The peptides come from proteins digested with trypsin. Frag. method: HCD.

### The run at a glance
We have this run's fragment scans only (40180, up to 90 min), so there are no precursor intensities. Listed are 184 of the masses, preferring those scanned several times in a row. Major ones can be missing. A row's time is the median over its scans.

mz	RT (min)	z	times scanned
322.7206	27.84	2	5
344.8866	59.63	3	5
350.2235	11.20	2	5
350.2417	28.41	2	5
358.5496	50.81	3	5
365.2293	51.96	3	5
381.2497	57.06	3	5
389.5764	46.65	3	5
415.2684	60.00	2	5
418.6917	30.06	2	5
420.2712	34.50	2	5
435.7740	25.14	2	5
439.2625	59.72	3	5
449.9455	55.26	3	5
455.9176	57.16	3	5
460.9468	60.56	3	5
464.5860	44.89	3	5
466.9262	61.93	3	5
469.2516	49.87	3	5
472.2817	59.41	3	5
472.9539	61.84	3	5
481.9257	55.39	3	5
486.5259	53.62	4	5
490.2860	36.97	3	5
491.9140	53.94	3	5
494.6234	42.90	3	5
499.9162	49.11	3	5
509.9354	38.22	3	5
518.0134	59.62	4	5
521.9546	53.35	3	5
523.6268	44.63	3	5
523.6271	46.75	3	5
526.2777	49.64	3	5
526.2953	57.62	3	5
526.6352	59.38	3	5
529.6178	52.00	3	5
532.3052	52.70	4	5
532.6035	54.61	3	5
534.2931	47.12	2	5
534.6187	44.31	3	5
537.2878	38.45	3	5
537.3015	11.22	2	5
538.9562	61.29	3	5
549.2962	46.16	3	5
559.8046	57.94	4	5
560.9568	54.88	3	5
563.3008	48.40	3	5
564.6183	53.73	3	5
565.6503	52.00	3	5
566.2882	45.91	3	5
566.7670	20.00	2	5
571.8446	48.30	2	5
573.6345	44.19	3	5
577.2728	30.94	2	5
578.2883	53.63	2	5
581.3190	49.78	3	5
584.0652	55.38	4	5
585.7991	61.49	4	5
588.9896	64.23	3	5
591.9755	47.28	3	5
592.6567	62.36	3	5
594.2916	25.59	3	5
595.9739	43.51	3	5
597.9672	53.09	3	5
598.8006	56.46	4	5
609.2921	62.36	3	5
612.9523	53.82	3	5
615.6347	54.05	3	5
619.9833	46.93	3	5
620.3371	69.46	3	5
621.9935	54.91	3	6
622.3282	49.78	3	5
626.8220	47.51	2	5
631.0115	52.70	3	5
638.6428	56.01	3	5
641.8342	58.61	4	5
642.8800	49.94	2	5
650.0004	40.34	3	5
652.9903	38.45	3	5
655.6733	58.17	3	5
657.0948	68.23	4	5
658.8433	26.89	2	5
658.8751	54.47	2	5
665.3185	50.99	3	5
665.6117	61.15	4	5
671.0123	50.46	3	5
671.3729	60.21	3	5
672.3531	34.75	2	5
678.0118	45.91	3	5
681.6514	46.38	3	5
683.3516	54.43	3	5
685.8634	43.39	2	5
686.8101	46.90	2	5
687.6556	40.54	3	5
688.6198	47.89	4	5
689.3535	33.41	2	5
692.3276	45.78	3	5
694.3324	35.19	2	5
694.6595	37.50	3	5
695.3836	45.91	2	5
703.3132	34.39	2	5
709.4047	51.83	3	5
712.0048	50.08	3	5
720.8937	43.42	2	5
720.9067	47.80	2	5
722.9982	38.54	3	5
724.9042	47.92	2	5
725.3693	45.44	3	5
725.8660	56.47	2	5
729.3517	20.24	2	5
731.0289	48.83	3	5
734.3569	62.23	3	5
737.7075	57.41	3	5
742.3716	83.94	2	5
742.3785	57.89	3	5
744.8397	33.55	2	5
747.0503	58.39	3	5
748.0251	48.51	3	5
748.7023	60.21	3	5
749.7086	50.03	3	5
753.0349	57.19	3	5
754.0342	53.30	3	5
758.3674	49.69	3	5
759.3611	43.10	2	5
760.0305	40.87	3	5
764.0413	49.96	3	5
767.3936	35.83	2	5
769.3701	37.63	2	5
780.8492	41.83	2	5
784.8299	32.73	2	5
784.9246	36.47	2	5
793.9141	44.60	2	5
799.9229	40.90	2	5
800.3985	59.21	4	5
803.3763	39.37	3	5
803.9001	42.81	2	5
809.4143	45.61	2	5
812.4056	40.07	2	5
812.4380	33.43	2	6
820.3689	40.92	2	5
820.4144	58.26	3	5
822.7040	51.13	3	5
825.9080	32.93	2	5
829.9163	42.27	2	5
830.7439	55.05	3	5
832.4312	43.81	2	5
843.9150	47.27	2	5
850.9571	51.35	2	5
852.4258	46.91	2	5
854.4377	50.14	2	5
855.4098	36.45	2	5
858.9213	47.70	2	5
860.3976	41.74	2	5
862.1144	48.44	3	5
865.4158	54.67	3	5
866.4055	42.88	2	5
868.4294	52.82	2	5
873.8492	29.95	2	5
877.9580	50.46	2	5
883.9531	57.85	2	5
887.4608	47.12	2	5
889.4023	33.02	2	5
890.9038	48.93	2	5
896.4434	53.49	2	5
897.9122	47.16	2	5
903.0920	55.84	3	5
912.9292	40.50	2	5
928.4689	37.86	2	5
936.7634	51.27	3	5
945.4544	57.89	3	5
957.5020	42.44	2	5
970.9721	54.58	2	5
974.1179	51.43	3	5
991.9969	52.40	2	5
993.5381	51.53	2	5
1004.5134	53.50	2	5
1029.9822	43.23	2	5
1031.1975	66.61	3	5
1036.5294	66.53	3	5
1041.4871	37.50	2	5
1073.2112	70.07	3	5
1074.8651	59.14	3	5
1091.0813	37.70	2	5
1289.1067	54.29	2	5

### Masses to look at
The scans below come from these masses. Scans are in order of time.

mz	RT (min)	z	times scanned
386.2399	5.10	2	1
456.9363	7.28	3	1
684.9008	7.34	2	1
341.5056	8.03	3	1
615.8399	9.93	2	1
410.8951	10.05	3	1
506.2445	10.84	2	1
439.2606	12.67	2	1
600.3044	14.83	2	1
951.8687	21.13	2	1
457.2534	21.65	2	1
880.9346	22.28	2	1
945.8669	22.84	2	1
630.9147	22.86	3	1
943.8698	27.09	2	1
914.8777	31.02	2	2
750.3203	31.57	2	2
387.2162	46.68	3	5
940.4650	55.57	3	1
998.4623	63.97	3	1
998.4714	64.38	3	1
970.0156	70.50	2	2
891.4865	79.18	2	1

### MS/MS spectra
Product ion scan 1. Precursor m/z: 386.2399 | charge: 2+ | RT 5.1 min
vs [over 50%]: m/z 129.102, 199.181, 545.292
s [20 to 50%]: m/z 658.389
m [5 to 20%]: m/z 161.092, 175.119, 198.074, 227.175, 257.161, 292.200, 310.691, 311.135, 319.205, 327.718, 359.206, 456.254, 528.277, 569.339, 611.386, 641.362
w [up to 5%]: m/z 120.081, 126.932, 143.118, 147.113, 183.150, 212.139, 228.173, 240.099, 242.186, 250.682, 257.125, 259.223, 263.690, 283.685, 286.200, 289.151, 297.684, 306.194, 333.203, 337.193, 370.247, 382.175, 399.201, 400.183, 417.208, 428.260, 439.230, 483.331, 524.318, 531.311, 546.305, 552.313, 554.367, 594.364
Interpretation: LLKQQAA, 95%
Fragment assignments:
| m/z | ion |
|---|---|
| 199.181 | a(2) |
| 658.389 | y(6) |
| 161.092 | y(2) |
| 227.175 | b(2) |
| 528.277 | y(5)-NH3 |
| 456.254 | internal KQQA |
| 641.362 | y(6)-NH3 |
| 611.386 | b(5) |
| 417.208 | y(4) |
| 333.203 | b(6)-NH3²⁺ |
| 399.201 | y(4)-H2O |
| 400.183 | y(4)-NH3 |
| 483.331 | b(4) |
| 297.684 | b(5)-NH3²⁺ |
| 370.247 | internal LKQ |
| 594.364 | b(5)-NH3 |
| 306.194 | b(5)²⁺ |
| 289.151 | y(3) |

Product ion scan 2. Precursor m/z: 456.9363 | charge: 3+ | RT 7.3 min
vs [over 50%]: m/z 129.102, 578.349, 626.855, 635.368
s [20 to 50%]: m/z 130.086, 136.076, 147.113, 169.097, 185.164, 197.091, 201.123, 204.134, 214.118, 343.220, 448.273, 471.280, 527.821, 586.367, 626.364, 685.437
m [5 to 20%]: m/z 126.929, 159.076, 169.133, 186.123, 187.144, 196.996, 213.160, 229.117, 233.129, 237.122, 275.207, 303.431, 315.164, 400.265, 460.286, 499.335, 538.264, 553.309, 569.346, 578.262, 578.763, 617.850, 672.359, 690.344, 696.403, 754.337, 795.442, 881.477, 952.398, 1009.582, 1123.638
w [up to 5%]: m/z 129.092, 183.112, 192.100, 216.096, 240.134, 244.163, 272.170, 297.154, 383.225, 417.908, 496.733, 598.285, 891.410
Interpretation: VNTLIRPDGQKK, 99%
Fragment assignments:
| m/z | ion |
|---|---|
| 129.102 | y(1)-H2O |
| 635.368 | y(11)²⁺ |
| 578.349 | y(10)²⁺ |
| 626.855 | y(11)-NH3²⁺ |
| 471.280 | y(8)²⁺ |
| 626.364 | y(11)-H2O²⁺ |
| 147.113 | y(1) |
| 214.118 | b(2) |
| 527.821 | y(9)²⁺ |
| 130.086 | y(1)-NH3 |
| 197.091 | b(2)-NH3 |
| 460.286 | y(4) |
| 186.123 | a(2) |
| 315.164 | b(3) |
| 569.346 | y(10)-H2O²⁺ |
| 672.359 | y(6) |
| 275.207 | y(2) |
| 216.096 | internal NT |
| 297.154 | b(3)-H2O |

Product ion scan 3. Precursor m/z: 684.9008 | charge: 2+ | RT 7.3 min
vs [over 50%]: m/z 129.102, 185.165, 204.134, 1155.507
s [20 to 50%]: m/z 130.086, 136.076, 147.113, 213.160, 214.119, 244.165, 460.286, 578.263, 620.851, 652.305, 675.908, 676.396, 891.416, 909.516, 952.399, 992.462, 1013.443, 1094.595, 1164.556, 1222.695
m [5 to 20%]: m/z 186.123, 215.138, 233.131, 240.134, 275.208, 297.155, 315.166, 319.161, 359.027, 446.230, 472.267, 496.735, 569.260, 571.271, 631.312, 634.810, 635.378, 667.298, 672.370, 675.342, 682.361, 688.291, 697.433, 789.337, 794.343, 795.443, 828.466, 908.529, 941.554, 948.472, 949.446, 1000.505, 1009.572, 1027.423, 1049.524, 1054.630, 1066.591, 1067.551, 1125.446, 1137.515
Same neutral mass as scan 2, in a different charge state and at about the same time. The peaks in common include scan 2's b(2), b(3), y(1), y(2), y(4) and y(6).
Interpretation: VNTLIRPDGQKK, 99%
Fragment assignments:
| m/z | ion |
|---|---|
| 129.102 | y(1)-H2O |
| 909.516 | b(8) |
| 147.113 | y(1) |
| 1094.595 | b(10) |
| 1222.695 | b(11) |
| 460.286 | y(4) |
| 676.396 | parent-NH3²⁺ |
| 214.119 | b(2) |
| 130.086 | y(1)-NH3 |
| 941.554 | y(8) |
| 315.166 | b(3) |
| 275.208 | y(2) |
| 697.433 | b(6) |
| 672.370 | y(6) |
| 828.466 | y(7) |
| 297.155 | b(3)-H2O |
| 186.123 | a(2) |
| 1054.630 | y(9) |

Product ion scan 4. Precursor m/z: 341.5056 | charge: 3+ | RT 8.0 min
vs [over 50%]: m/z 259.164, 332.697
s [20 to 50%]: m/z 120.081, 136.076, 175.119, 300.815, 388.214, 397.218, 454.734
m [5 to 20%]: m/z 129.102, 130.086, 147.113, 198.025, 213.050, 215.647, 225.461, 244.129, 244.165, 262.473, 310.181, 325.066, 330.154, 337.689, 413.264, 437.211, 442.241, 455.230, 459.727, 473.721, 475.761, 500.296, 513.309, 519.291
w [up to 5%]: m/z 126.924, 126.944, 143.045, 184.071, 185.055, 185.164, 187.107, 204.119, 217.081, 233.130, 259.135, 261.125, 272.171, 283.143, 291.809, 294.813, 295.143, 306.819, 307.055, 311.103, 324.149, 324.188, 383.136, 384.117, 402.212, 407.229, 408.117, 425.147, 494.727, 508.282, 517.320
Interpretation: NDEFSVRR, 99%
Fragment assignments:
| m/z | ion |
|---|---|
| 332.697 | y(5)²⁺ |
| 259.164 | y(4)²⁺ |
| 397.218 | y(6)²⁺ |
| 120.081 | imm. F |
| 388.214 | y(6)-H2O²⁺ |
| 454.734 | y(7)²⁺ |
| 175.119 | y(1) |
| 500.296 | y(4)-NH3 |
| 215.647 | y(3)²⁺ |
| 213.050 | b(2)-NH3 |
| 413.264 | y(3)-NH3 |
| 517.320 | y(4) |
| 324.188 | y(5)-NH3²⁺ |
| 187.107 | internal SV |

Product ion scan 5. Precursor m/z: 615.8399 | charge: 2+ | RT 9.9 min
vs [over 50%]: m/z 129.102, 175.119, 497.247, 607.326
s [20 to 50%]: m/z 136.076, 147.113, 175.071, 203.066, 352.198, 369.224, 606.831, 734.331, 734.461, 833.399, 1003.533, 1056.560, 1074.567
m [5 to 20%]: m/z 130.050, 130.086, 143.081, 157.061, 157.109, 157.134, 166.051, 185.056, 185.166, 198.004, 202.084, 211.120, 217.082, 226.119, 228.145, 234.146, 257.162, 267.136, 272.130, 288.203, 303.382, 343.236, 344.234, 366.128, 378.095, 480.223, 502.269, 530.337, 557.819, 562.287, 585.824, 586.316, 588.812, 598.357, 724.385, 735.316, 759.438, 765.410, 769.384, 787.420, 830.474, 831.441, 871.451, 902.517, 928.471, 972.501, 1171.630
Interpretation: RAPGDLNFGKR, 99%
Fragment assignments:
| m/z | ion |
|---|---|
| 607.326 | parent-NH3²⁺ |
| 175.119 | y(1) |
| 497.247 | b(5) |
| 1056.560 | b(10) |
| 1003.533 | y(9) |
| 1074.567 | y(10) |
| 606.831 | parent-H2O²⁺ |
| 157.109 | y(1)-H2O |
| 928.471 | b(9) |
| 226.119 | internal APG |
| 502.269 | y(9)²⁺ |
| 228.145 | b(2) |
| 831.441 | y(7)-H2O |
| 211.120 | b(2)-NH3 |
| 480.223 | b(5)-NH3 |
| 871.451 | b(8) |

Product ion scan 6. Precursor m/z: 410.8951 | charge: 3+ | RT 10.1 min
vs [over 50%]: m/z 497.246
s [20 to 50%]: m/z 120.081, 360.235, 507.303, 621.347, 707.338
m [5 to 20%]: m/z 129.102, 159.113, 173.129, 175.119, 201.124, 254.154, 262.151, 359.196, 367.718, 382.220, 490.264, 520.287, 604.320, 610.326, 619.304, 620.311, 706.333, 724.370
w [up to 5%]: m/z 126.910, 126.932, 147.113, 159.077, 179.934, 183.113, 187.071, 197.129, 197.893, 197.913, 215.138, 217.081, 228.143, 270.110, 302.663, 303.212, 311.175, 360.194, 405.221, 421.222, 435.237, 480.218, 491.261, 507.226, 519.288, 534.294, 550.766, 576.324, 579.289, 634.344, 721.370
Same neutral mass as scan 5, at another charge and at about the same time. Shared peaks include scan 5's b(2), b(5) and y(1).
Interpretation: RAPGDLNFGKR, 99%
Fragment assignments:
| m/z | ion |
|---|---|
| 497.246 | b(5) |
| 507.303 | y(4) |
| 621.347 | y(5) |
| 120.081 | imm. F |
| 360.235 | y(3) |
| 707.338 | b(7)-NH3 |
| 604.320 | y(5)-NH3 |
| 610.326 | b(6) |
| 175.119 | y(1) |
| 724.370 | b(7) |
| 367.718 | y(6)²⁺ |
| 382.220 | b(4) |
| 254.154 | y(4)²⁺ |
| 228.143 | b(2) |
| 405.221 | parent-NH3³⁺ |
| 311.175 | y(5)²⁺ |
| 302.663 | y(5)-NH3²⁺ |
| 480.218 | b(5)-NH3 |
| 303.212 | y(2) |

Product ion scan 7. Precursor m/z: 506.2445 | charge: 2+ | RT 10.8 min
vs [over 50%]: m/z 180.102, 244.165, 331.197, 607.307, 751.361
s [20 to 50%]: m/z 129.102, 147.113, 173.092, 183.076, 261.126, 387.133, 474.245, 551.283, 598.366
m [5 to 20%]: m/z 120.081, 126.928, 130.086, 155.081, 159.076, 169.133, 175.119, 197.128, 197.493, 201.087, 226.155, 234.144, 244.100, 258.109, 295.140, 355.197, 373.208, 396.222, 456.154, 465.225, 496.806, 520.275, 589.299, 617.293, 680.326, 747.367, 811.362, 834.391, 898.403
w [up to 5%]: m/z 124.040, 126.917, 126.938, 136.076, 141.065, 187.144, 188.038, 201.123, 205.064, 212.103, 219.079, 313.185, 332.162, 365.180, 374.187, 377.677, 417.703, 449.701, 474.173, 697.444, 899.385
Interpretation: LM[Oxidation]AEGYPSK, 99%
Fragment assignments:
| m/z | ion |
|---|---|
| 751.361 | y(7) |
| 331.197 | y(3) |
| 129.102 | y(1)-H2O |
| 147.113 | y(1) |
| 261.126 | b(2) |
| 551.283 | y(5) |
| 474.245 | parent-CH4SO²⁺ |
| 197.128 | b(2)-CH4SO |
| 898.403 | y(8) |
| 680.326 | y(6) |
| 130.086 | y(1)-NH3 |
| 617.293 | b(6)-CH4SO |
| 258.109 | internal AEG |
| 234.144 | y(2) |
| 313.185 | y(3)-H2O |
| 136.076 | imm. Y |
| 332.162 | b(3) |
| 417.703 | y(8)-CH4SO²⁺ |
| 449.701 | y(8)²⁺ |

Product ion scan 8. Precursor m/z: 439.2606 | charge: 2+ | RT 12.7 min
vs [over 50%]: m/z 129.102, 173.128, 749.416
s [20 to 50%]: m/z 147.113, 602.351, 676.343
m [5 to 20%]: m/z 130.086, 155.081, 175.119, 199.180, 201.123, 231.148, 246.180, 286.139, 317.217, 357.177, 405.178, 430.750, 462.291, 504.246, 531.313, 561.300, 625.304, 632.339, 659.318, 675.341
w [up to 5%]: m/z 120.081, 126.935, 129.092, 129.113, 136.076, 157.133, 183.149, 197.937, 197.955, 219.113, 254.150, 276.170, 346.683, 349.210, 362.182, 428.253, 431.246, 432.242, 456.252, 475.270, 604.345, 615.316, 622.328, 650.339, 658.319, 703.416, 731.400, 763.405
Interpretation: KFAVDAVK, 99%
Fragment assignments:
| m/z | ion |
|---|---|
| 129.102 | y(1)-H2O |
| 749.416 | y(7) |
| 602.351 | y(6) |
| 147.113 | y(1) |
| 130.086 | y(1)-NH3 |
| 317.217 | y(3) |
| 430.750 | parent-NH3²⁺ |
| 561.300 | b(5) |
| 357.177 | internal AVDA |
| 286.139 | internal AVD |
| 531.313 | y(5) |
| 632.339 | b(6) |
| 246.180 | y(2) |
| 731.400 | b(7) |
| 432.242 | y(4) |
| 120.081 | imm. F |
| 615.316 | b(6)-NH3 |
| 703.416 | a(7) |
| 276.170 | b(2) |
| 604.345 | a(6) |

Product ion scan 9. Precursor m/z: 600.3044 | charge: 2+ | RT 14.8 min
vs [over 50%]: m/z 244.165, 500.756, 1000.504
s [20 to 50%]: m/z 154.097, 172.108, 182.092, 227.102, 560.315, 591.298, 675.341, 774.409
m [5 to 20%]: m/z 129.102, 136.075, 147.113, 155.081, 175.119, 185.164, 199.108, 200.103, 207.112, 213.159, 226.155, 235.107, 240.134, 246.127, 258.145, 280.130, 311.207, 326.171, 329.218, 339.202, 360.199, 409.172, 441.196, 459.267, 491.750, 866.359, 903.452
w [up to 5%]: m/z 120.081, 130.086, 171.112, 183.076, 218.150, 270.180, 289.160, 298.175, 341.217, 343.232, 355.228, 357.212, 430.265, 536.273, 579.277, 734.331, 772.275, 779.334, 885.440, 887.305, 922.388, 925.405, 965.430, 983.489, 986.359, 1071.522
Interpretation: QAPEVDTVANR, 99%
Fragment assignments:
| m/z | ion |
|---|---|
| 1000.504 | y(9) |
| 500.756 | y(9)²⁺ |
| 675.341 | y(6) |
| 774.409 | y(7) |
| 227.102 | internal PE |
| 591.298 | parent-H2O²⁺ |
| 560.315 | y(5) |
| 172.108 | a(2) |
| 182.092 | b(2)-H2O |
| 903.452 | y(8) |
| 200.103 | b(2) |
| 199.108 | internal PE-CO |
| 360.199 | y(3) |
| 491.750 | y(9)-H2O²⁺ |
| 326.171 | internal PEV |
| 441.196 | internal PEVD |
| 459.267 | y(4) |
| 175.119 | y(1) |
| 409.172 | b(4)-NH3 |
| 280.130 | b(3)-NH3 |
| 171.112 | internal VA |
| 289.160 | y(2) |
| 183.076 | b(2)-NH3 |
| 885.440 | y(8)-H2O |
| 536.273 | y(10)²⁺ |

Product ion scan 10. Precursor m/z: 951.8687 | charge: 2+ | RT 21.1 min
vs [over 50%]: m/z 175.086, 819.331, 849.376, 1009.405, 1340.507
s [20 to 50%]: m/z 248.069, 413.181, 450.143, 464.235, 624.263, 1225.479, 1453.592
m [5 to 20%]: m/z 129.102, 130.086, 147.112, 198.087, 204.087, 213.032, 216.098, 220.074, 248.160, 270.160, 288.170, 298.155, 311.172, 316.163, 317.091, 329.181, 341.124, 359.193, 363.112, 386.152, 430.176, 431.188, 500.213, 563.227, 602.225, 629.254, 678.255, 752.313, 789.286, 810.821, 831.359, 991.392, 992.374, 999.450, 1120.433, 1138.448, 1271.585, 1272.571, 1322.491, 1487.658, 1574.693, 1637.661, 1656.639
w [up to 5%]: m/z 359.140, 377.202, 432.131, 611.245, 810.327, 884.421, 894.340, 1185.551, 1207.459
Interpretation: SC[Carbamidomethyl]W[Oxidation]LDSEC[Carbamidomethyl]PQC[Carbamidomethyl]SETK, 90%
Fragment assignments:
| m/z | ion |
|---|---|
| 819.331 | y(13)-H2O²⁺ |
| 849.376 | y(7) |
| 1340.507 | y(11) |
| 1009.405 | y(8) |
| 248.069 | b(2) |
| 1225.479 | y(10) |
| 450.143 | b(3) |
| 624.263 | y(5) |
| 1453.592 | y(12) |
| 464.235 | y(4) |
| 248.160 | y(2) |
| 1138.448 | y(9) |
| 1637.661 | y(13)-H2O |
| 147.112 | y(1) |
| 363.112 | internal C[Carbamidomethyl]W[Oxidation] |
| 220.074 | a(2) |
| 129.102 | y(1)-H2O |
| 563.227 | b(4) |
| 288.170 | internal W[Oxidation]L-CO |
| 678.255 | b(5) |
| 1322.491 | y(11)-H2O |
| 992.374 | y(8)-NH3 |
| 602.225 | internal PQC[Carbamidomethyl]SE |
| 431.188 | internal W[Oxidation]LD |
| 831.359 | y(7)-H2O |
| 386.152 | internal C[Carbamidomethyl]PQ |
| 991.392 | y(8)-H2O |
| 359.193 | y(3)-H2O |
| 1120.433 | y(9)-H2O |
| 130.086 | y(1)-NH3 |
| 316.163 | internal W[Oxidation]L |
| 377.202 | y(3) |
| 1207.459 | y(10)-H2O |
| 432.131 | b(3)-H2O |

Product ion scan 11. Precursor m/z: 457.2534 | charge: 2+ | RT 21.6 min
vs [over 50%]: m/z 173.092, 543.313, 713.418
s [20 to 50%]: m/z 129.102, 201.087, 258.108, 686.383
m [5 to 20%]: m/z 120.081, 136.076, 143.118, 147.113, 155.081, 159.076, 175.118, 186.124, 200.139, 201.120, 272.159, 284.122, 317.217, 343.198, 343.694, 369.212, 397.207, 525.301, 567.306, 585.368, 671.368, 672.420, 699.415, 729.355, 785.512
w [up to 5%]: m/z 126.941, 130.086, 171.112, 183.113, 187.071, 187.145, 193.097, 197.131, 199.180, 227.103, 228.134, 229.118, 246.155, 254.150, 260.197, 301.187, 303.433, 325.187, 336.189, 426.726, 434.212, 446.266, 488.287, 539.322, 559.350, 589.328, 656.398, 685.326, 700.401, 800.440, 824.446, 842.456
Interpretation: AEGIPEGLK, 99%
Fragment assignments:
| m/z | ion |
|---|---|
| 543.313 | y(5) |
| 713.418 | y(7) |
| 173.092 | a(2) |
| 201.087 | b(2) |
| 258.108 | b(3) |
| 129.102 | y(1)-H2O |
| 317.217 | y(3) |
| 143.118 | internal GI-CO |
| 147.113 | y(1) |
| 272.159 | y(5)²⁺ |
| 397.207 | internal EGIP |
| 159.076 | internal EG-CO |
| 284.122 | internal PEG |
| 525.301 | y(5)-H2O |
| 130.086 | y(1)-NH3 |
| 842.456 | y(8) |
| 824.446 | y(8)-H2O |
| 171.112 | internal GI |
| 227.103 | internal PE |
| 187.071 | internal EG |
| 260.197 | y(2) |
| 656.398 | y(6) |

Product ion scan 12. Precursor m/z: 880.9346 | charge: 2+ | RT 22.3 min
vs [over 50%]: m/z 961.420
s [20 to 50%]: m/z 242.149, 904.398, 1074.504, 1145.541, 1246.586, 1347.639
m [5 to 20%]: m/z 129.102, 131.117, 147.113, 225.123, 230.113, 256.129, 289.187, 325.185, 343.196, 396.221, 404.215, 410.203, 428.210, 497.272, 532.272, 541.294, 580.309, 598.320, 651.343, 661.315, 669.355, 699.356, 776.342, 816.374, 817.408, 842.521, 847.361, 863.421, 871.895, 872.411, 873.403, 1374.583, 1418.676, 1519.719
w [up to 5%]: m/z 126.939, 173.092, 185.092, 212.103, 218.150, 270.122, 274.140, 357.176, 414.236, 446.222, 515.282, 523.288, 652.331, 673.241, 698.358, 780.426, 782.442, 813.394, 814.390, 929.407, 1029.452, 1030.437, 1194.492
Interpretation: LQTATTAIGGADEQDAAK, 99%
Fragment assignments:
| m/z | ion |
|---|---|
| 961.420 | y(10) |
| 1074.504 | y(11) |
| 242.149 | b(2) |
| 1145.541 | y(12) |
| 1246.586 | y(13) |
| 904.398 | y(9) |
| 1347.639 | y(14) |
| 1519.719 | y(16) |
| 343.196 | b(3) |
| 661.315 | y(6) |
| 1418.676 | y(15) |
| 776.342 | y(7) |
| 325.185 | b(3)-H2O |
| 225.123 | b(2)-NH3 |
| 669.355 | b(7)-H2O |
| 396.221 | b(4)-H2O |
| 129.102 | y(1)-H2O |
| 532.272 | y(5) |
| 230.113 | internal QT |
| 256.129 | internal TAT-H2O |
| 147.113 | y(1) |
| 404.215 | y(4) |
| 289.187 | y(3) |
| 598.320 | b(6)-H2O |
| 497.272 | b(5)-H2O |
| 274.140 | internal TAT |
| 414.236 | b(4) |
| 515.282 | b(5) |
| 782.442 | b(8)-H2O |
| 218.150 | y(2) |
| 212.103 | internal QT-H2O |
| 173.092 | internal TA |

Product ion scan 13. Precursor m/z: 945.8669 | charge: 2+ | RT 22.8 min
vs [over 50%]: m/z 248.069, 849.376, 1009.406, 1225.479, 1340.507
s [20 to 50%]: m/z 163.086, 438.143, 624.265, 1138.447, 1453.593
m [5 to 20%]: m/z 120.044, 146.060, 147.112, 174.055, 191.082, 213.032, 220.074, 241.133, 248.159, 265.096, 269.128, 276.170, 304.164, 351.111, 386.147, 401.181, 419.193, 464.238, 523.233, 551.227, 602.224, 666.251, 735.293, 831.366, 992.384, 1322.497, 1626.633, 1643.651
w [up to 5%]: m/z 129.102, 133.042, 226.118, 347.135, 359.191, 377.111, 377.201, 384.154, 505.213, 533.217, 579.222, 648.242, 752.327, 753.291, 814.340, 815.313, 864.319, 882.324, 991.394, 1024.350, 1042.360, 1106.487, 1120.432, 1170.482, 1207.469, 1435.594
Against scan 10, the neutral mass is about 12.00 Da lighter. The peaks in common include that scan's y(4), y(5), y(7), y(8), y(9), y(10), y(11) and y(12). Shifted by that mass: that scan's b(3) to 438.143, b(4) to 551.227, b(5) to 666.251.
Interpretation: SC[Carbamidomethyl]W[Trp->Kynurenin]LDSEC[Carbamidomethyl]PQC[Carbamidomethyl]SETK, 90%
Fragment assignments:
| m/z | ion |
|---|---|
| 849.376 | y(7) |
| 1340.507 | y(11) |
| 248.069 | b(2) |
| 1225.479 | y(10) |
| 1009.406 | y(8) |
| 438.143 | b(3) |
| 1453.593 | y(12) |
| 624.265 | y(5) |
| 1138.447 | y(9) |
| 464.238 | y(4) |
| 248.159 | y(2) |
| 220.074 | a(2) |
| 551.227 | b(4) |
| 351.111 | internal C[Carbamidomethyl]W[Trp->Kynurenin] |
| 276.170 | internal W[Trp->Kynurenin]L-CO |
| 419.193 | internal W[Trp->Kynurenin]LD |
| 1322.497 | y(11)-H2O |
| 992.384 | y(8)-NH3 |
| 666.251 | b(5) |
| 304.164 | internal W[Trp->Kynurenin]L |
| 523.233 | a(4) |
| 1643.651 | y(13) |
| 831.366 | y(7)-H2O |
| 735.293 | y(6)-NH3 |
| 147.112 | y(1) |
| 602.224 | internal PQC[Carbamidomethyl]SE |
| 386.147 | internal C[Carbamidomethyl]PQ |
| 1626.633 | y(13)-NH3 |
| 991.394 | y(8)-H2O |
| 864.319 | b(7)-H2O |
| 129.102 | y(1)-H2O |
| 133.042 | imm. C(cam) |
| 1120.432 | y(9)-H2O |
| 882.324 | b(7) |
| 753.291 | b(6) |
| 377.201 | y(3) |
| 359.191 | y(3)-H2O |
| 533.217 | b(4)-H2O |
| 1435.594 | y(12)-H2O |
| 752.327 | y(6) |
| 377.111 | internal SEC[Carbamidomethyl] |
| 648.242 | b(5)-H2O |
| 1207.469 | y(10)-H2O |
| 505.213 | y(8)²⁺ |
| 579.222 | internal C[Carbamidomethyl]W[Trp->Kynurenin]LD |
| 1042.360 | b(8) |
| 1024.350 | b(8)-H2O |
| 226.118 | internal PQ |

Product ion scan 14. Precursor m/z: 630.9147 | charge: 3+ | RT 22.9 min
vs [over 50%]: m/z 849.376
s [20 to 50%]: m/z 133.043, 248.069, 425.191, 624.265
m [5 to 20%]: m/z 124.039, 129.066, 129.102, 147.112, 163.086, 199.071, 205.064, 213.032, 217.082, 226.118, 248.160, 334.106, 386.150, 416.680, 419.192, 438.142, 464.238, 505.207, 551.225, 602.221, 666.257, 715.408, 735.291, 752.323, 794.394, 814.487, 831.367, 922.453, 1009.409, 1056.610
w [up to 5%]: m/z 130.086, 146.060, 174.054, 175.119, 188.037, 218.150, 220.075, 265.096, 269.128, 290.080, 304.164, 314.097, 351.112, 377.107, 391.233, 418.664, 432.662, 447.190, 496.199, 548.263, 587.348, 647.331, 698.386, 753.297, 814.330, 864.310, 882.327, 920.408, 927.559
The same neutral mass as scan 13, at another charge and at about the same time. Recurring here: that scan's y(1), y(2), y(4), y(5), y(6), y(7), y(8) and y(8)²⁺.
Interpretation: SC[Carbamidomethyl]W[Trp->Kynurenin]LDSEC[Carbamidomethyl]PQC[Carbamidomethyl]SETK, 90%
Fragment assignments:
| m/z | ion |
|---|---|
| 849.376 | y(7) |
| 425.191 | y(7)²⁺ |
| 133.043 | imm. C(cam) |
| 248.069 | b(2) |
| 624.265 | y(5) |
| 438.142 | b(3) |
| 248.160 | y(2) |
| 505.207 | y(8)²⁺ |
| 129.102 | y(1)-H2O |
| 1009.409 | y(8) |
| 226.118 | internal PQ |
| 752.323 | y(6) |
| 217.082 | internal SE |
| 147.112 | y(1) |
| 464.238 | y(4) |
| 199.071 | internal SE-H2O |
| 666.257 | b(5) |
| 551.225 | b(4) |
| 386.150 | internal C[Carbamidomethyl]PQ |
| 602.221 | internal PQC[Carbamidomethyl]SE |
| 831.367 | y(7)-H2O |
| 416.680 | y(7)-NH3²⁺ |
| 419.192 | internal W[Trp->Kynurenin]LD |
| 496.199 | y(8)-H2O²⁺ |
| 290.080 | internal EC[Carbamidomethyl] |
| 882.327 | b(7) |
| 351.112 | internal C[Carbamidomethyl]W[Trp->Kynurenin] |
| 220.075 | a(2) |
| 130.086 | y(1)-NH3 |
| 304.164 | internal W[Trp->Kynurenin]L |
| 864.310 | b(7)-H2O |

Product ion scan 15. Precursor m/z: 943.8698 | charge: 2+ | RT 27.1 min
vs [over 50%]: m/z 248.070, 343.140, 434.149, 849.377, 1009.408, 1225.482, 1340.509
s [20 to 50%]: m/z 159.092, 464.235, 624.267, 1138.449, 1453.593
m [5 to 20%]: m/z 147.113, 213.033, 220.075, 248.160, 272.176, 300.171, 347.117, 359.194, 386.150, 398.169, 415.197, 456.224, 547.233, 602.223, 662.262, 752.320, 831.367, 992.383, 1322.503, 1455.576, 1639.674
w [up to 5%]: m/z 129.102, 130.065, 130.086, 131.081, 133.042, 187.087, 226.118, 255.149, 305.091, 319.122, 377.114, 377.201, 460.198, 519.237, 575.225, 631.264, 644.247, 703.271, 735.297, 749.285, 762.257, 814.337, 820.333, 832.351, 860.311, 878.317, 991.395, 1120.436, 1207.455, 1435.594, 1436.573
Compared with scan 13, this peptide measures about 3.99 Da lighter. The peaks in common include that scan's y(5), y(6), y(7), y(8), y(9), y(10), y(11) and y(12). Moved by the same mass: scan 13's b(3) to 434.149, b(4) to 547.233, b(5) to 662.262, b(6) to 749.285, y(13) to 1639.674.
Interpretation: SC[Carbamidomethyl]WLDSEC[Carbamidomethyl]PQC[Carbamidomethyl]SETK, 99%
Fragment assignments:
| m/z | ion |
|---|---|
| 248.070 | b(2) |
| 849.377 | y(7) |
| 1340.509 | y(11) |
| 434.149 | b(3) |
| 1009.408 | y(8) |
| 1225.482 | y(10) |
| 159.092 | imm. W |
| 1453.593 | y(12) |
| 624.267 | y(5) |
| 1138.449 | y(9) |
| 464.235 | y(4) |
| 272.176 | internal WL-CO |
| 248.160 | y(2) |
| 415.197 | internal WLD |
| 1639.674 | y(13) |
| 547.233 | b(4) |
| 1322.503 | y(11)-H2O |
| 220.075 | a(2) |
| 662.262 | b(5) |
| 300.171 | internal WL |
| 347.117 | internal C[Carbamidomethyl]W |
| 147.113 | y(1) |
| 992.383 | y(8)-NH3 |
| 386.150 | internal C[Carbamidomethyl]PQ |
| 752.320 | y(6) |
| 359.194 | y(3)-H2O |
| 602.223 | internal PQC[Carbamidomethyl]SE |
| 831.367 | y(7)-H2O |
| 129.102 | y(1)-H2O |
| 1120.436 | y(9)-H2O |
| 991.395 | y(8)-H2O |
| 377.201 | y(3) |
| 1435.594 | y(12)-H2O |
| 377.114 | internal SEC[Carbamidomethyl] |
| 319.122 | internal C[Carbamidomethyl]W-CO |
| 735.297 | y(6)-NH3 |
| 130.086 | y(1)-NH3 |
| 226.118 | internal PQ |
| 820.333 | y(13)²⁺ |
| 519.237 | a(4) |
| 749.285 | b(6) |
| 575.225 | internal C[Carbamidomethyl]WLD |
| 832.351 | y(7)-NH3 |
| 460.198 | internal C[Carbamidomethyl]WL |
| 644.247 | b(5)-H2O |
| 703.271 | internal PQC[Carbamidomethyl]SET |
| 1436.573 | y(12)-NH3 |
| 133.042 | imm. C(cam) |

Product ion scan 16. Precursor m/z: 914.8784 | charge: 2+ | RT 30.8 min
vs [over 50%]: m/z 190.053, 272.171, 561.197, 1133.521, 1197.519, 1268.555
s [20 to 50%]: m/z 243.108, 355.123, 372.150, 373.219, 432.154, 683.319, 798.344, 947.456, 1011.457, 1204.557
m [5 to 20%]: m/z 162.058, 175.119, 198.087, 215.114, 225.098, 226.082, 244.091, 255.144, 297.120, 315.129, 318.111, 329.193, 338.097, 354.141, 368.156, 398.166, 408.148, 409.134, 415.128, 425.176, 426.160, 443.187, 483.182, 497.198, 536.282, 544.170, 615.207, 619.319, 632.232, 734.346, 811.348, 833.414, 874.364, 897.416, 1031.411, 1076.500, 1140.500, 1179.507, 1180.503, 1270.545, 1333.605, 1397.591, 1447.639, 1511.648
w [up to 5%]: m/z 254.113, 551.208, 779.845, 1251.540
Interpretation: [Acetyl]-M[Oxidation]QNEAGENVDM[Oxidation]YTPR, 99%
Fragment assignments:
| m/z | ion |
|---|---|
| 272.171 | y(2) |
| 1197.519 | y(10) |
| 561.197 | b(4) |
| 190.053 | b(1) |
| 1268.555 | y(11) |
| 1133.521 | y(10)-CH4SO |
| 798.344 | y(6) |
| 373.219 | y(3) |
| 243.108 | internal QN |
| 1204.557 | y(11)-CH4SO |
| 1011.457 | y(8) |
| 372.150 | internal QNE |
| 683.319 | y(5) |
| 432.154 | b(3) |
| 947.456 | y(8)-CH4SO |
| 226.082 | internal NE-H2O |
| 734.346 | y(6)-CH4SO |
| 536.282 | y(4) |
| 443.187 | internal QNEA |
| 619.319 | y(5)-CH4SO |
| 497.198 | b(4)-CH4SO |
| 318.111 | b(2) |
| 897.416 | y(7) |
| 1397.591 | y(12) |
| 1140.500 | y(9) |
| 315.129 | internal NEA |
| 244.091 | internal NE |
| 175.119 | y(1) |
| 354.141 | internal QNE-H2O |
| 811.348 | y(14)-H2O²⁺ |
| 1333.605 | y(12)-CH4SO |
| 615.207 | b(5)-NH3 |
| 215.114 | internal QN-CO |
| 1031.411 | b(9) |
| 1076.500 | y(9)-CH4SO |
| 833.414 | y(7)-CH4SO |
| 1180.503 | y(10)-NH3 |
| 1511.648 | y(13) |
| 544.170 | b(4)-NH3 |
| 632.232 | b(5) |
| 415.128 | b(3)-NH3 |
| 1447.639 | y(13)-CH4SO |
| 255.144 | y(2)-NH3 |
| 1179.507 | y(10)-H2O |
| 368.156 | b(3)-CH4SO |
| 162.058 | a(1) |
| 297.120 | internal NEA-H2O |
| 1251.540 | y(11)-NH3 |
| 254.113 | b(2)-CH4SO |

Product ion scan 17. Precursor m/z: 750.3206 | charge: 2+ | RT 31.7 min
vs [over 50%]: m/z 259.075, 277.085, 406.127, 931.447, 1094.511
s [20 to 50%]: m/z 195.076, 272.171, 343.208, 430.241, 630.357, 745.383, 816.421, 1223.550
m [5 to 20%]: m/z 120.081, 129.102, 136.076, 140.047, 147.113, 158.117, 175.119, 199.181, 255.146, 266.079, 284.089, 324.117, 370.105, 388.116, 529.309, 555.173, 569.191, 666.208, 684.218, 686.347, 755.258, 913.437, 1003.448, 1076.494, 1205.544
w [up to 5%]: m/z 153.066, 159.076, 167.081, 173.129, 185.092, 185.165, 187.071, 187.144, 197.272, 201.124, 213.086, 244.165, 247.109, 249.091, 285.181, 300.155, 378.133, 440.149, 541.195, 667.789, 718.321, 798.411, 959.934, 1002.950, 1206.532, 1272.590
Interpretation: [Acetyl]-SM[Oxidation]EYDADTVSAPR, 99%
Fragment assignments:
| m/z | ion |
|---|---|
| 931.447 | y(9) |
| 259.075 | b(2)-H2O |
| 277.085 | b(2) |
| 1094.511 | y(10) |
| 406.127 | b(3) |
| 430.241 | y(4) |
| 816.421 | y(8) |
| 630.357 | y(6) |
| 272.171 | y(2) |
| 745.383 | y(7) |
| 1223.550 | y(11) |
| 343.208 | y(3) |
| 388.116 | b(3)-H2O |
| 529.309 | y(5) |
| 175.119 | y(1) |
| 569.191 | b(4) |
| 136.076 | imm. Y |
| 684.218 | b(5) |
| 1205.544 | y(11)-H2O |
| 255.146 | y(2)-NH3 |
| 913.437 | y(9)-H2O |
| 666.208 | b(5)-H2O |
| 555.173 | internal M[Oxidation]EYD |
| 1076.494 | y(10)-H2O |
| 755.258 | b(6) |
| 718.321 | parent-CH4SO²⁺ |
| 440.149 | internal M[Oxidation]EY |
| 249.091 | a(2) |
| 798.411 | y(8)-H2O |
| 213.086 | b(2)-CH4SO |
| 541.195 | a(4) |
| 173.129 | internal TV-CO |
| 378.133 | a(3) |
| 201.124 | internal TV |
| 1206.532 | y(11)-NH3 |
| 187.071 | internal DA |
| 159.076 | internal SA |

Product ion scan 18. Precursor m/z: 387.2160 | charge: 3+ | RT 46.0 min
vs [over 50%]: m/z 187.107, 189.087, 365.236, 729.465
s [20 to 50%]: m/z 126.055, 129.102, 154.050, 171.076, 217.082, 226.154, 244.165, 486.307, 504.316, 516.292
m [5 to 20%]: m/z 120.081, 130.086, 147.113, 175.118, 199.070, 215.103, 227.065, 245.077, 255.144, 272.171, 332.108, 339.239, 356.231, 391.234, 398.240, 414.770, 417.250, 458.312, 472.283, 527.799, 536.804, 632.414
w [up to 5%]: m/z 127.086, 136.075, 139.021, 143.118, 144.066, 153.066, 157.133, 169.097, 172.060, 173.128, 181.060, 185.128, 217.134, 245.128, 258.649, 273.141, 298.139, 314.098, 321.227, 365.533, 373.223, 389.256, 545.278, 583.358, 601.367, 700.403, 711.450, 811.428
Interpretation: no peptide assigned

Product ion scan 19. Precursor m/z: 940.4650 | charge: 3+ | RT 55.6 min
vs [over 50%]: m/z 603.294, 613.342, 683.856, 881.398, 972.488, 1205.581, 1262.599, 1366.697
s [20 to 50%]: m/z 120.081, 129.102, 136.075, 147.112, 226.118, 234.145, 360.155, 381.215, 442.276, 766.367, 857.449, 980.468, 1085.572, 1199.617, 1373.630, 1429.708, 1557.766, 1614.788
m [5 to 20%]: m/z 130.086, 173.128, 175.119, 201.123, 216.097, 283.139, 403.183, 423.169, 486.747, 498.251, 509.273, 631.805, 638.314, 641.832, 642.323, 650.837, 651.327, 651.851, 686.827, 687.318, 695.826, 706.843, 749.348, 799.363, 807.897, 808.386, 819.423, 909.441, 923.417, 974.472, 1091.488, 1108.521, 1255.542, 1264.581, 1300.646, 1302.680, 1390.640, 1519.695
Interpretation: SRVVGNPFDLNTEQGPQVDQEQFSK, 90%
Fragment assignments:
| m/z | ion |
|---|---|
| 613.342 | b(6) |
| 881.398 | y(7) |
| 972.488 | b(9) |
| 1262.599 | y(11) |
| 1205.581 | y(10) |
| 603.294 | y(10)²⁺ |
| 1085.572 | b(10) |
| 980.468 | y(8) |
| 381.215 | y(3) |
| 1199.617 | b(11) |
| 129.102 | y(1)-H2O |
| 234.145 | y(2) |
| 1429.708 | b(13) |
| 1373.630 | y(12)-NH3 |
| 1614.788 | b(15) |
| 147.112 | y(1) |
| 360.155 | internal PFD |
| 766.367 | y(6) |
| 1557.766 | b(14) |
| 226.118 | internal PQ |
| 442.276 | b(4) |
| 120.081 | imm. F |
| 650.837 | b(12)²⁺ |
| 641.832 | b(12)-H2O²⁺ |
| 638.314 | y(5) |
| 631.805 | y(11)²⁺ |
| 509.273 | y(4) |
| 216.097 | internal NT |
| 283.139 | internal QGP |
| 642.323 | b(12)-NH3²⁺ |
| 686.827 | y(12)-H2O²⁺ |
| 807.897 | b(15)²⁺ |
| 486.747 | b(9)²⁺ |
| 1519.695 | y(13) |
| 130.086 | y(1)-NH3 |
| 687.318 | y(12)-NH3²⁺ |
| 695.826 | y(12)²⁺ |
| 1091.488 | y(9)-NH3 |
| 749.348 | y(6)-NH3 |
| 706.843 | b(13)-NH3²⁺ |
| 1108.521 | y(9) |

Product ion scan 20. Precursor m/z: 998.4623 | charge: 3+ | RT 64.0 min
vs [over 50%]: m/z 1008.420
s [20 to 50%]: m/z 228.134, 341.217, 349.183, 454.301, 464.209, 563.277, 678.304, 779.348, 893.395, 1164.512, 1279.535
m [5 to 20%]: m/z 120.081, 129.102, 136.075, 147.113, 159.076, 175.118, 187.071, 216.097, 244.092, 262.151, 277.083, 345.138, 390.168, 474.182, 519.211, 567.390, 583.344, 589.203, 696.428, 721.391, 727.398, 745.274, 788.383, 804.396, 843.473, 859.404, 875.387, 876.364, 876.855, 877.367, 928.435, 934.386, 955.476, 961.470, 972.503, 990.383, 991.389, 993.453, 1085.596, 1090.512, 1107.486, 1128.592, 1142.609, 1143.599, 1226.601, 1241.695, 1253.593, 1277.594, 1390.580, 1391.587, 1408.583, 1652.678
Interpretation: INLLLEM[Oxidation]ELGVTGGEEDGVDNTDVDSSR, 90%
Fragment assignments:
| m/z | ion |
|---|---|
| 1008.420 | y(9) |
| 341.217 | b(3) |
| 464.209 | y(4) |
| 893.395 | y(8) |
| 1164.512 | y(11) |
| 349.183 | y(3) |
| 228.134 | b(2) |
| 678.304 | y(6) |
| 1279.535 | y(12) |
| 779.348 | y(7) |
| 563.277 | y(5) |
| 454.301 | b(4) |
| 972.503 | b(8) |
| 991.389 | y(9)-NH3 |
| 1142.609 | b(10) |
| 175.118 | y(1) |
| 1107.486 | y(10) |
| 1408.583 | y(13) |
| 1085.596 | b(9) |
| 345.138 | internal TGGE |
| 955.476 | b(8)-NH3 |
| 877.367 | y(8)-NH3 13C |
| 262.151 | y(2) |
| 187.071 | internal GE |
| 876.364 | y(8)-NH3 |
| 1391.587 | y(13)-H2O 13C |
| 244.092 | internal GGE |
| 216.097 | internal NT |
| 876.855 | y(17)²⁺ |
| 875.387 | y(8)-H2O |
| 390.168 | internal LEM[Oxidation] |
| 1390.580 | y(13)-H2O |
| 567.390 | b(5) |
| 277.083 | internal EM[Oxidation] |
| 696.428 | b(6) |
| 519.211 | internal LEM[Oxidation]E |
| 159.076 | internal TG |

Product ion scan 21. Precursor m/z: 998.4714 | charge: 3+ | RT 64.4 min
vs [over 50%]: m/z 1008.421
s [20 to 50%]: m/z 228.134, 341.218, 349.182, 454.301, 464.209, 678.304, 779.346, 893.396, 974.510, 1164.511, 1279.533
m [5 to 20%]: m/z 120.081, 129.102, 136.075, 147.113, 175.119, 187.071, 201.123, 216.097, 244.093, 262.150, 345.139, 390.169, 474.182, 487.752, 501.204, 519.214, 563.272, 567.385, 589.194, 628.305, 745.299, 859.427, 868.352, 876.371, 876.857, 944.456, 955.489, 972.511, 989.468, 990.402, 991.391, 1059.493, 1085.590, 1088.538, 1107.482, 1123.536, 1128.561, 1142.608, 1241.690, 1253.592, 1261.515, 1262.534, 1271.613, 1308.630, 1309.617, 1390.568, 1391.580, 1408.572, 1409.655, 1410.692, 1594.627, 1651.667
The same precursor as scan 20 and at about the same time. Shared peaks include that scan's y(7), y(8), y(9), y(10), y(11), y(12), y(13) and y(17)²⁺.
Interpretation: INLLLEM[Oxidation]ELGVTGGEEDGVDNTDVDSSR, 99%
Fragment assignments:
| m/z | ion |
|---|---|
| 1008.421 | y(9) |
| 341.218 | b(3) |
| 893.396 | y(8) |
| 464.209 | y(4) |
| 1164.511 | y(11) |
| 228.134 | b(2) |
| 349.182 | y(3) |
| 1279.533 | y(12) |
| 678.304 | y(6) |
| 454.301 | b(4) |
| 779.346 | y(7) |
| 563.272 | y(5) |
| 972.511 | b(8) |
| 991.391 | y(9)-NH3 |
| 175.119 | y(1) |
| 1107.482 | y(10) |
| 1408.572 | y(13) |
| 1142.608 | b(10) |
| 990.402 | y(9)-H2O |
| 187.071 | internal GE |
| 1241.690 | b(11) |
| 1651.667 | y(16) |
| 345.139 | internal TGGE |
| 390.169 | internal LEM[Oxidation] |
| 1085.590 | b(9) |
| 244.093 | internal GGE |
| 201.123 | internal VT |
| 955.489 | b(8)-NH3 |
| 876.371 | y(8)-NH3 |
| 1261.515 | y(12)-H2O |
| 262.150 | y(2) |
| 876.857 | y(17)²⁺ |
| 567.385 | b(5) |
| 1391.580 | y(13)-H2O 13C |
| 519.214 | internal LEM[Oxidation]E |
| 216.097 | internal NT |
| 1390.568 | y(13)-H2O |
| 868.352 | y(17)-NH3²⁺ |
| 1594.627 | y(15) |

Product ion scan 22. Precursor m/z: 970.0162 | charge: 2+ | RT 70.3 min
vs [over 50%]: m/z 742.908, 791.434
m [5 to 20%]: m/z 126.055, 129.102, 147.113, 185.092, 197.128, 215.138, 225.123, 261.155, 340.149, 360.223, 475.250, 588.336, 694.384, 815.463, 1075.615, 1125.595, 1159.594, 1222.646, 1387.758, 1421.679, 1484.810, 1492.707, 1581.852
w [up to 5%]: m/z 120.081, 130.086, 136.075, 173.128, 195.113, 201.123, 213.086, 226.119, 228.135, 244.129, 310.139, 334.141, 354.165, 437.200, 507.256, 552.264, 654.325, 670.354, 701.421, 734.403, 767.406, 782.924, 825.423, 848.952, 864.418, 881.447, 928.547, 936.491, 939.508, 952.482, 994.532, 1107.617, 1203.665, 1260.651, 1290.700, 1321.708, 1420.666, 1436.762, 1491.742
Interpretation: EIDPPPSQFINLLDVNK, 99%
Fragment assignments:
| m/z | ion |
|---|---|
| 791.434 | y(14)²⁺ |
| 742.908 | y(13)²⁺ |
| 1387.758 | y(12) |
| 1484.810 | y(13) |
| 261.155 | y(2) |
| 475.250 | y(4) |
| 129.102 | y(1)-H2O |
| 360.223 | y(3) |
| 1075.615 | y(9) |
| 215.138 | a(2) |
| 815.463 | y(7) |
| 694.384 | y(12)²⁺ |
| 1581.852 | y(14) |
| 147.113 | y(1) |
| 225.123 | b(2)-H2O |
| 588.336 | y(5) |
| 185.092 | internal PS |
| 340.149 | b(3)-H2O |
| 213.086 | internal DP |
| 928.547 | y(8) |
| 437.200 | b(4)-H2O |
| 120.081 | imm. F |
| 1290.700 | y(11) |
| 244.129 | y(2)-NH3 |
| 195.113 | internal PP |
| 782.924 | y(14)-NH3²⁺ |
| 130.086 | y(1)-NH3 |
| 701.421 | y(6) |
| 507.256 | internal PPPSQ |
| 552.264 | b(5) |
| 670.354 | internal PPSQFI |
| 228.135 | internal IN |
| 310.139 | internal DPP |
| 1203.665 | y(10) |
| 654.325 | internal PPPSQF |
| 734.403 | y(13)-NH3²⁺ |
| 864.418 | b(8) |
| 848.952 | y(15)²⁺ |

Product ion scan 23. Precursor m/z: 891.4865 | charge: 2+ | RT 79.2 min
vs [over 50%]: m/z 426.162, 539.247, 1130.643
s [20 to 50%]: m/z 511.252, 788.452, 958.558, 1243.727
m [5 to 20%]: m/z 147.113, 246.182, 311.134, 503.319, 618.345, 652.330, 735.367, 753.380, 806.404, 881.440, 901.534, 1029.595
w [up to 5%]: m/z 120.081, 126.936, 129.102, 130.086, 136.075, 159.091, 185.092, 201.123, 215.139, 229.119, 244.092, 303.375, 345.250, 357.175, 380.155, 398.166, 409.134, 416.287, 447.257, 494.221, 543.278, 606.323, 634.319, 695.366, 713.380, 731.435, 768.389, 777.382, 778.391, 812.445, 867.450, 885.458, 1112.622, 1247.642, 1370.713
Interpretation: [Gln->pyro-Glu]-QAQDLITAGLGLDSAVVK, 99%
Fragment assignments:
| m/z | ion |
|---|---|
| 426.162 | b(4) |
| 539.247 | b(5) |
| 1130.643 | y(12) |
| 958.558 | y(10) |
| 788.452 | y(8) |
| 511.252 | a(5) |
| 1243.727 | y(13) |
| 1029.595 | y(11) |
| 652.330 | b(6) |
| 311.134 | b(3) |
| 735.367 | b(7)-H2O |
| 503.319 | y(5) |
| 806.404 | b(8)-H2O |
| 147.113 | y(1) |
| 753.380 | b(7) |
| 901.534 | y(9) |
| 881.440 | b(9) |
| 618.345 | y(6) |
| 246.182 | y(2) |
| 731.435 | y(7) |
| 345.250 | y(3) |
| 398.166 | a(4) |
| 244.092 | internal QD |
| 129.102 | y(1)-H2O |
| 130.086 | y(1)-NH3 |
| 416.287 | y(4) |
| 215.139 | internal IT |
| 634.319 | b(6)-H2O |
| 201.123 | internal DL-CO |
| 409.134 | b(4)-NH3 |
| 357.175 | internal QDL |
| 229.119 | internal DL |

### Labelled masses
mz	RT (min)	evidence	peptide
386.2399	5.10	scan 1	LLKQQAA
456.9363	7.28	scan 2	VNTLIRPDGQKK
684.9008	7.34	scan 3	VNTLIRPDGQKK
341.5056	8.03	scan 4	NDEFSVRR
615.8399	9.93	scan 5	RAPGDLNFGKR
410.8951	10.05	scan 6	RAPGDLNFGKR
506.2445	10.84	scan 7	LM[Oxidation]AEGYPSK
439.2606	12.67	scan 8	KFAVDAVK
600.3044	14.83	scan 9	QAPEVDTVANR
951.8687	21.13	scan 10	SC[Carbamidomethyl]W[Oxidation]LDSEC[Carbamidomethyl]PQC[Carbamidomethyl]SETK
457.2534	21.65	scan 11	AEGIPEGLK
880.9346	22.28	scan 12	LQTATTAIGGADEQDAAK
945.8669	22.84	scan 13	SC[Carbamidomethyl]W[Trp->Kynurenin]LDSEC[Carbamidomethyl]PQC[Carbamidomethyl]SETK
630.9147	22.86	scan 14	SC[Carbamidomethyl]W[Trp->Kynurenin]LDSEC[Carbamidomethyl]PQC[Carbamidomethyl]SETK
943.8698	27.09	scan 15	SC[Carbamidomethyl]WLDSEC[Carbamidomethyl]PQC[Carbamidomethyl]SETK
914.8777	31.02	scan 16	[Acetyl]-M[Oxidation]QNEAGENVDM[Oxidation]YTPR
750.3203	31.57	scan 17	[Acetyl]-SM[Oxidation]EYDADTVSAPR
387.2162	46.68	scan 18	not assigned
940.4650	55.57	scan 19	SRVVGNPFDLNTEQGPQVDQEQFSK
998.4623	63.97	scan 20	INLLLEM[Oxidation]ELGVTGGEEDGVDNTDVDSSR
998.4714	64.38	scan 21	INLLLEM[Oxidation]ELGVTGGEEDGVDNTDVDSSR
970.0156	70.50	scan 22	EIDPPPSQFINLLDVNK
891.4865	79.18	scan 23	[Gln->pyro-Glu]-QAQDLITAGLGLDSAVVK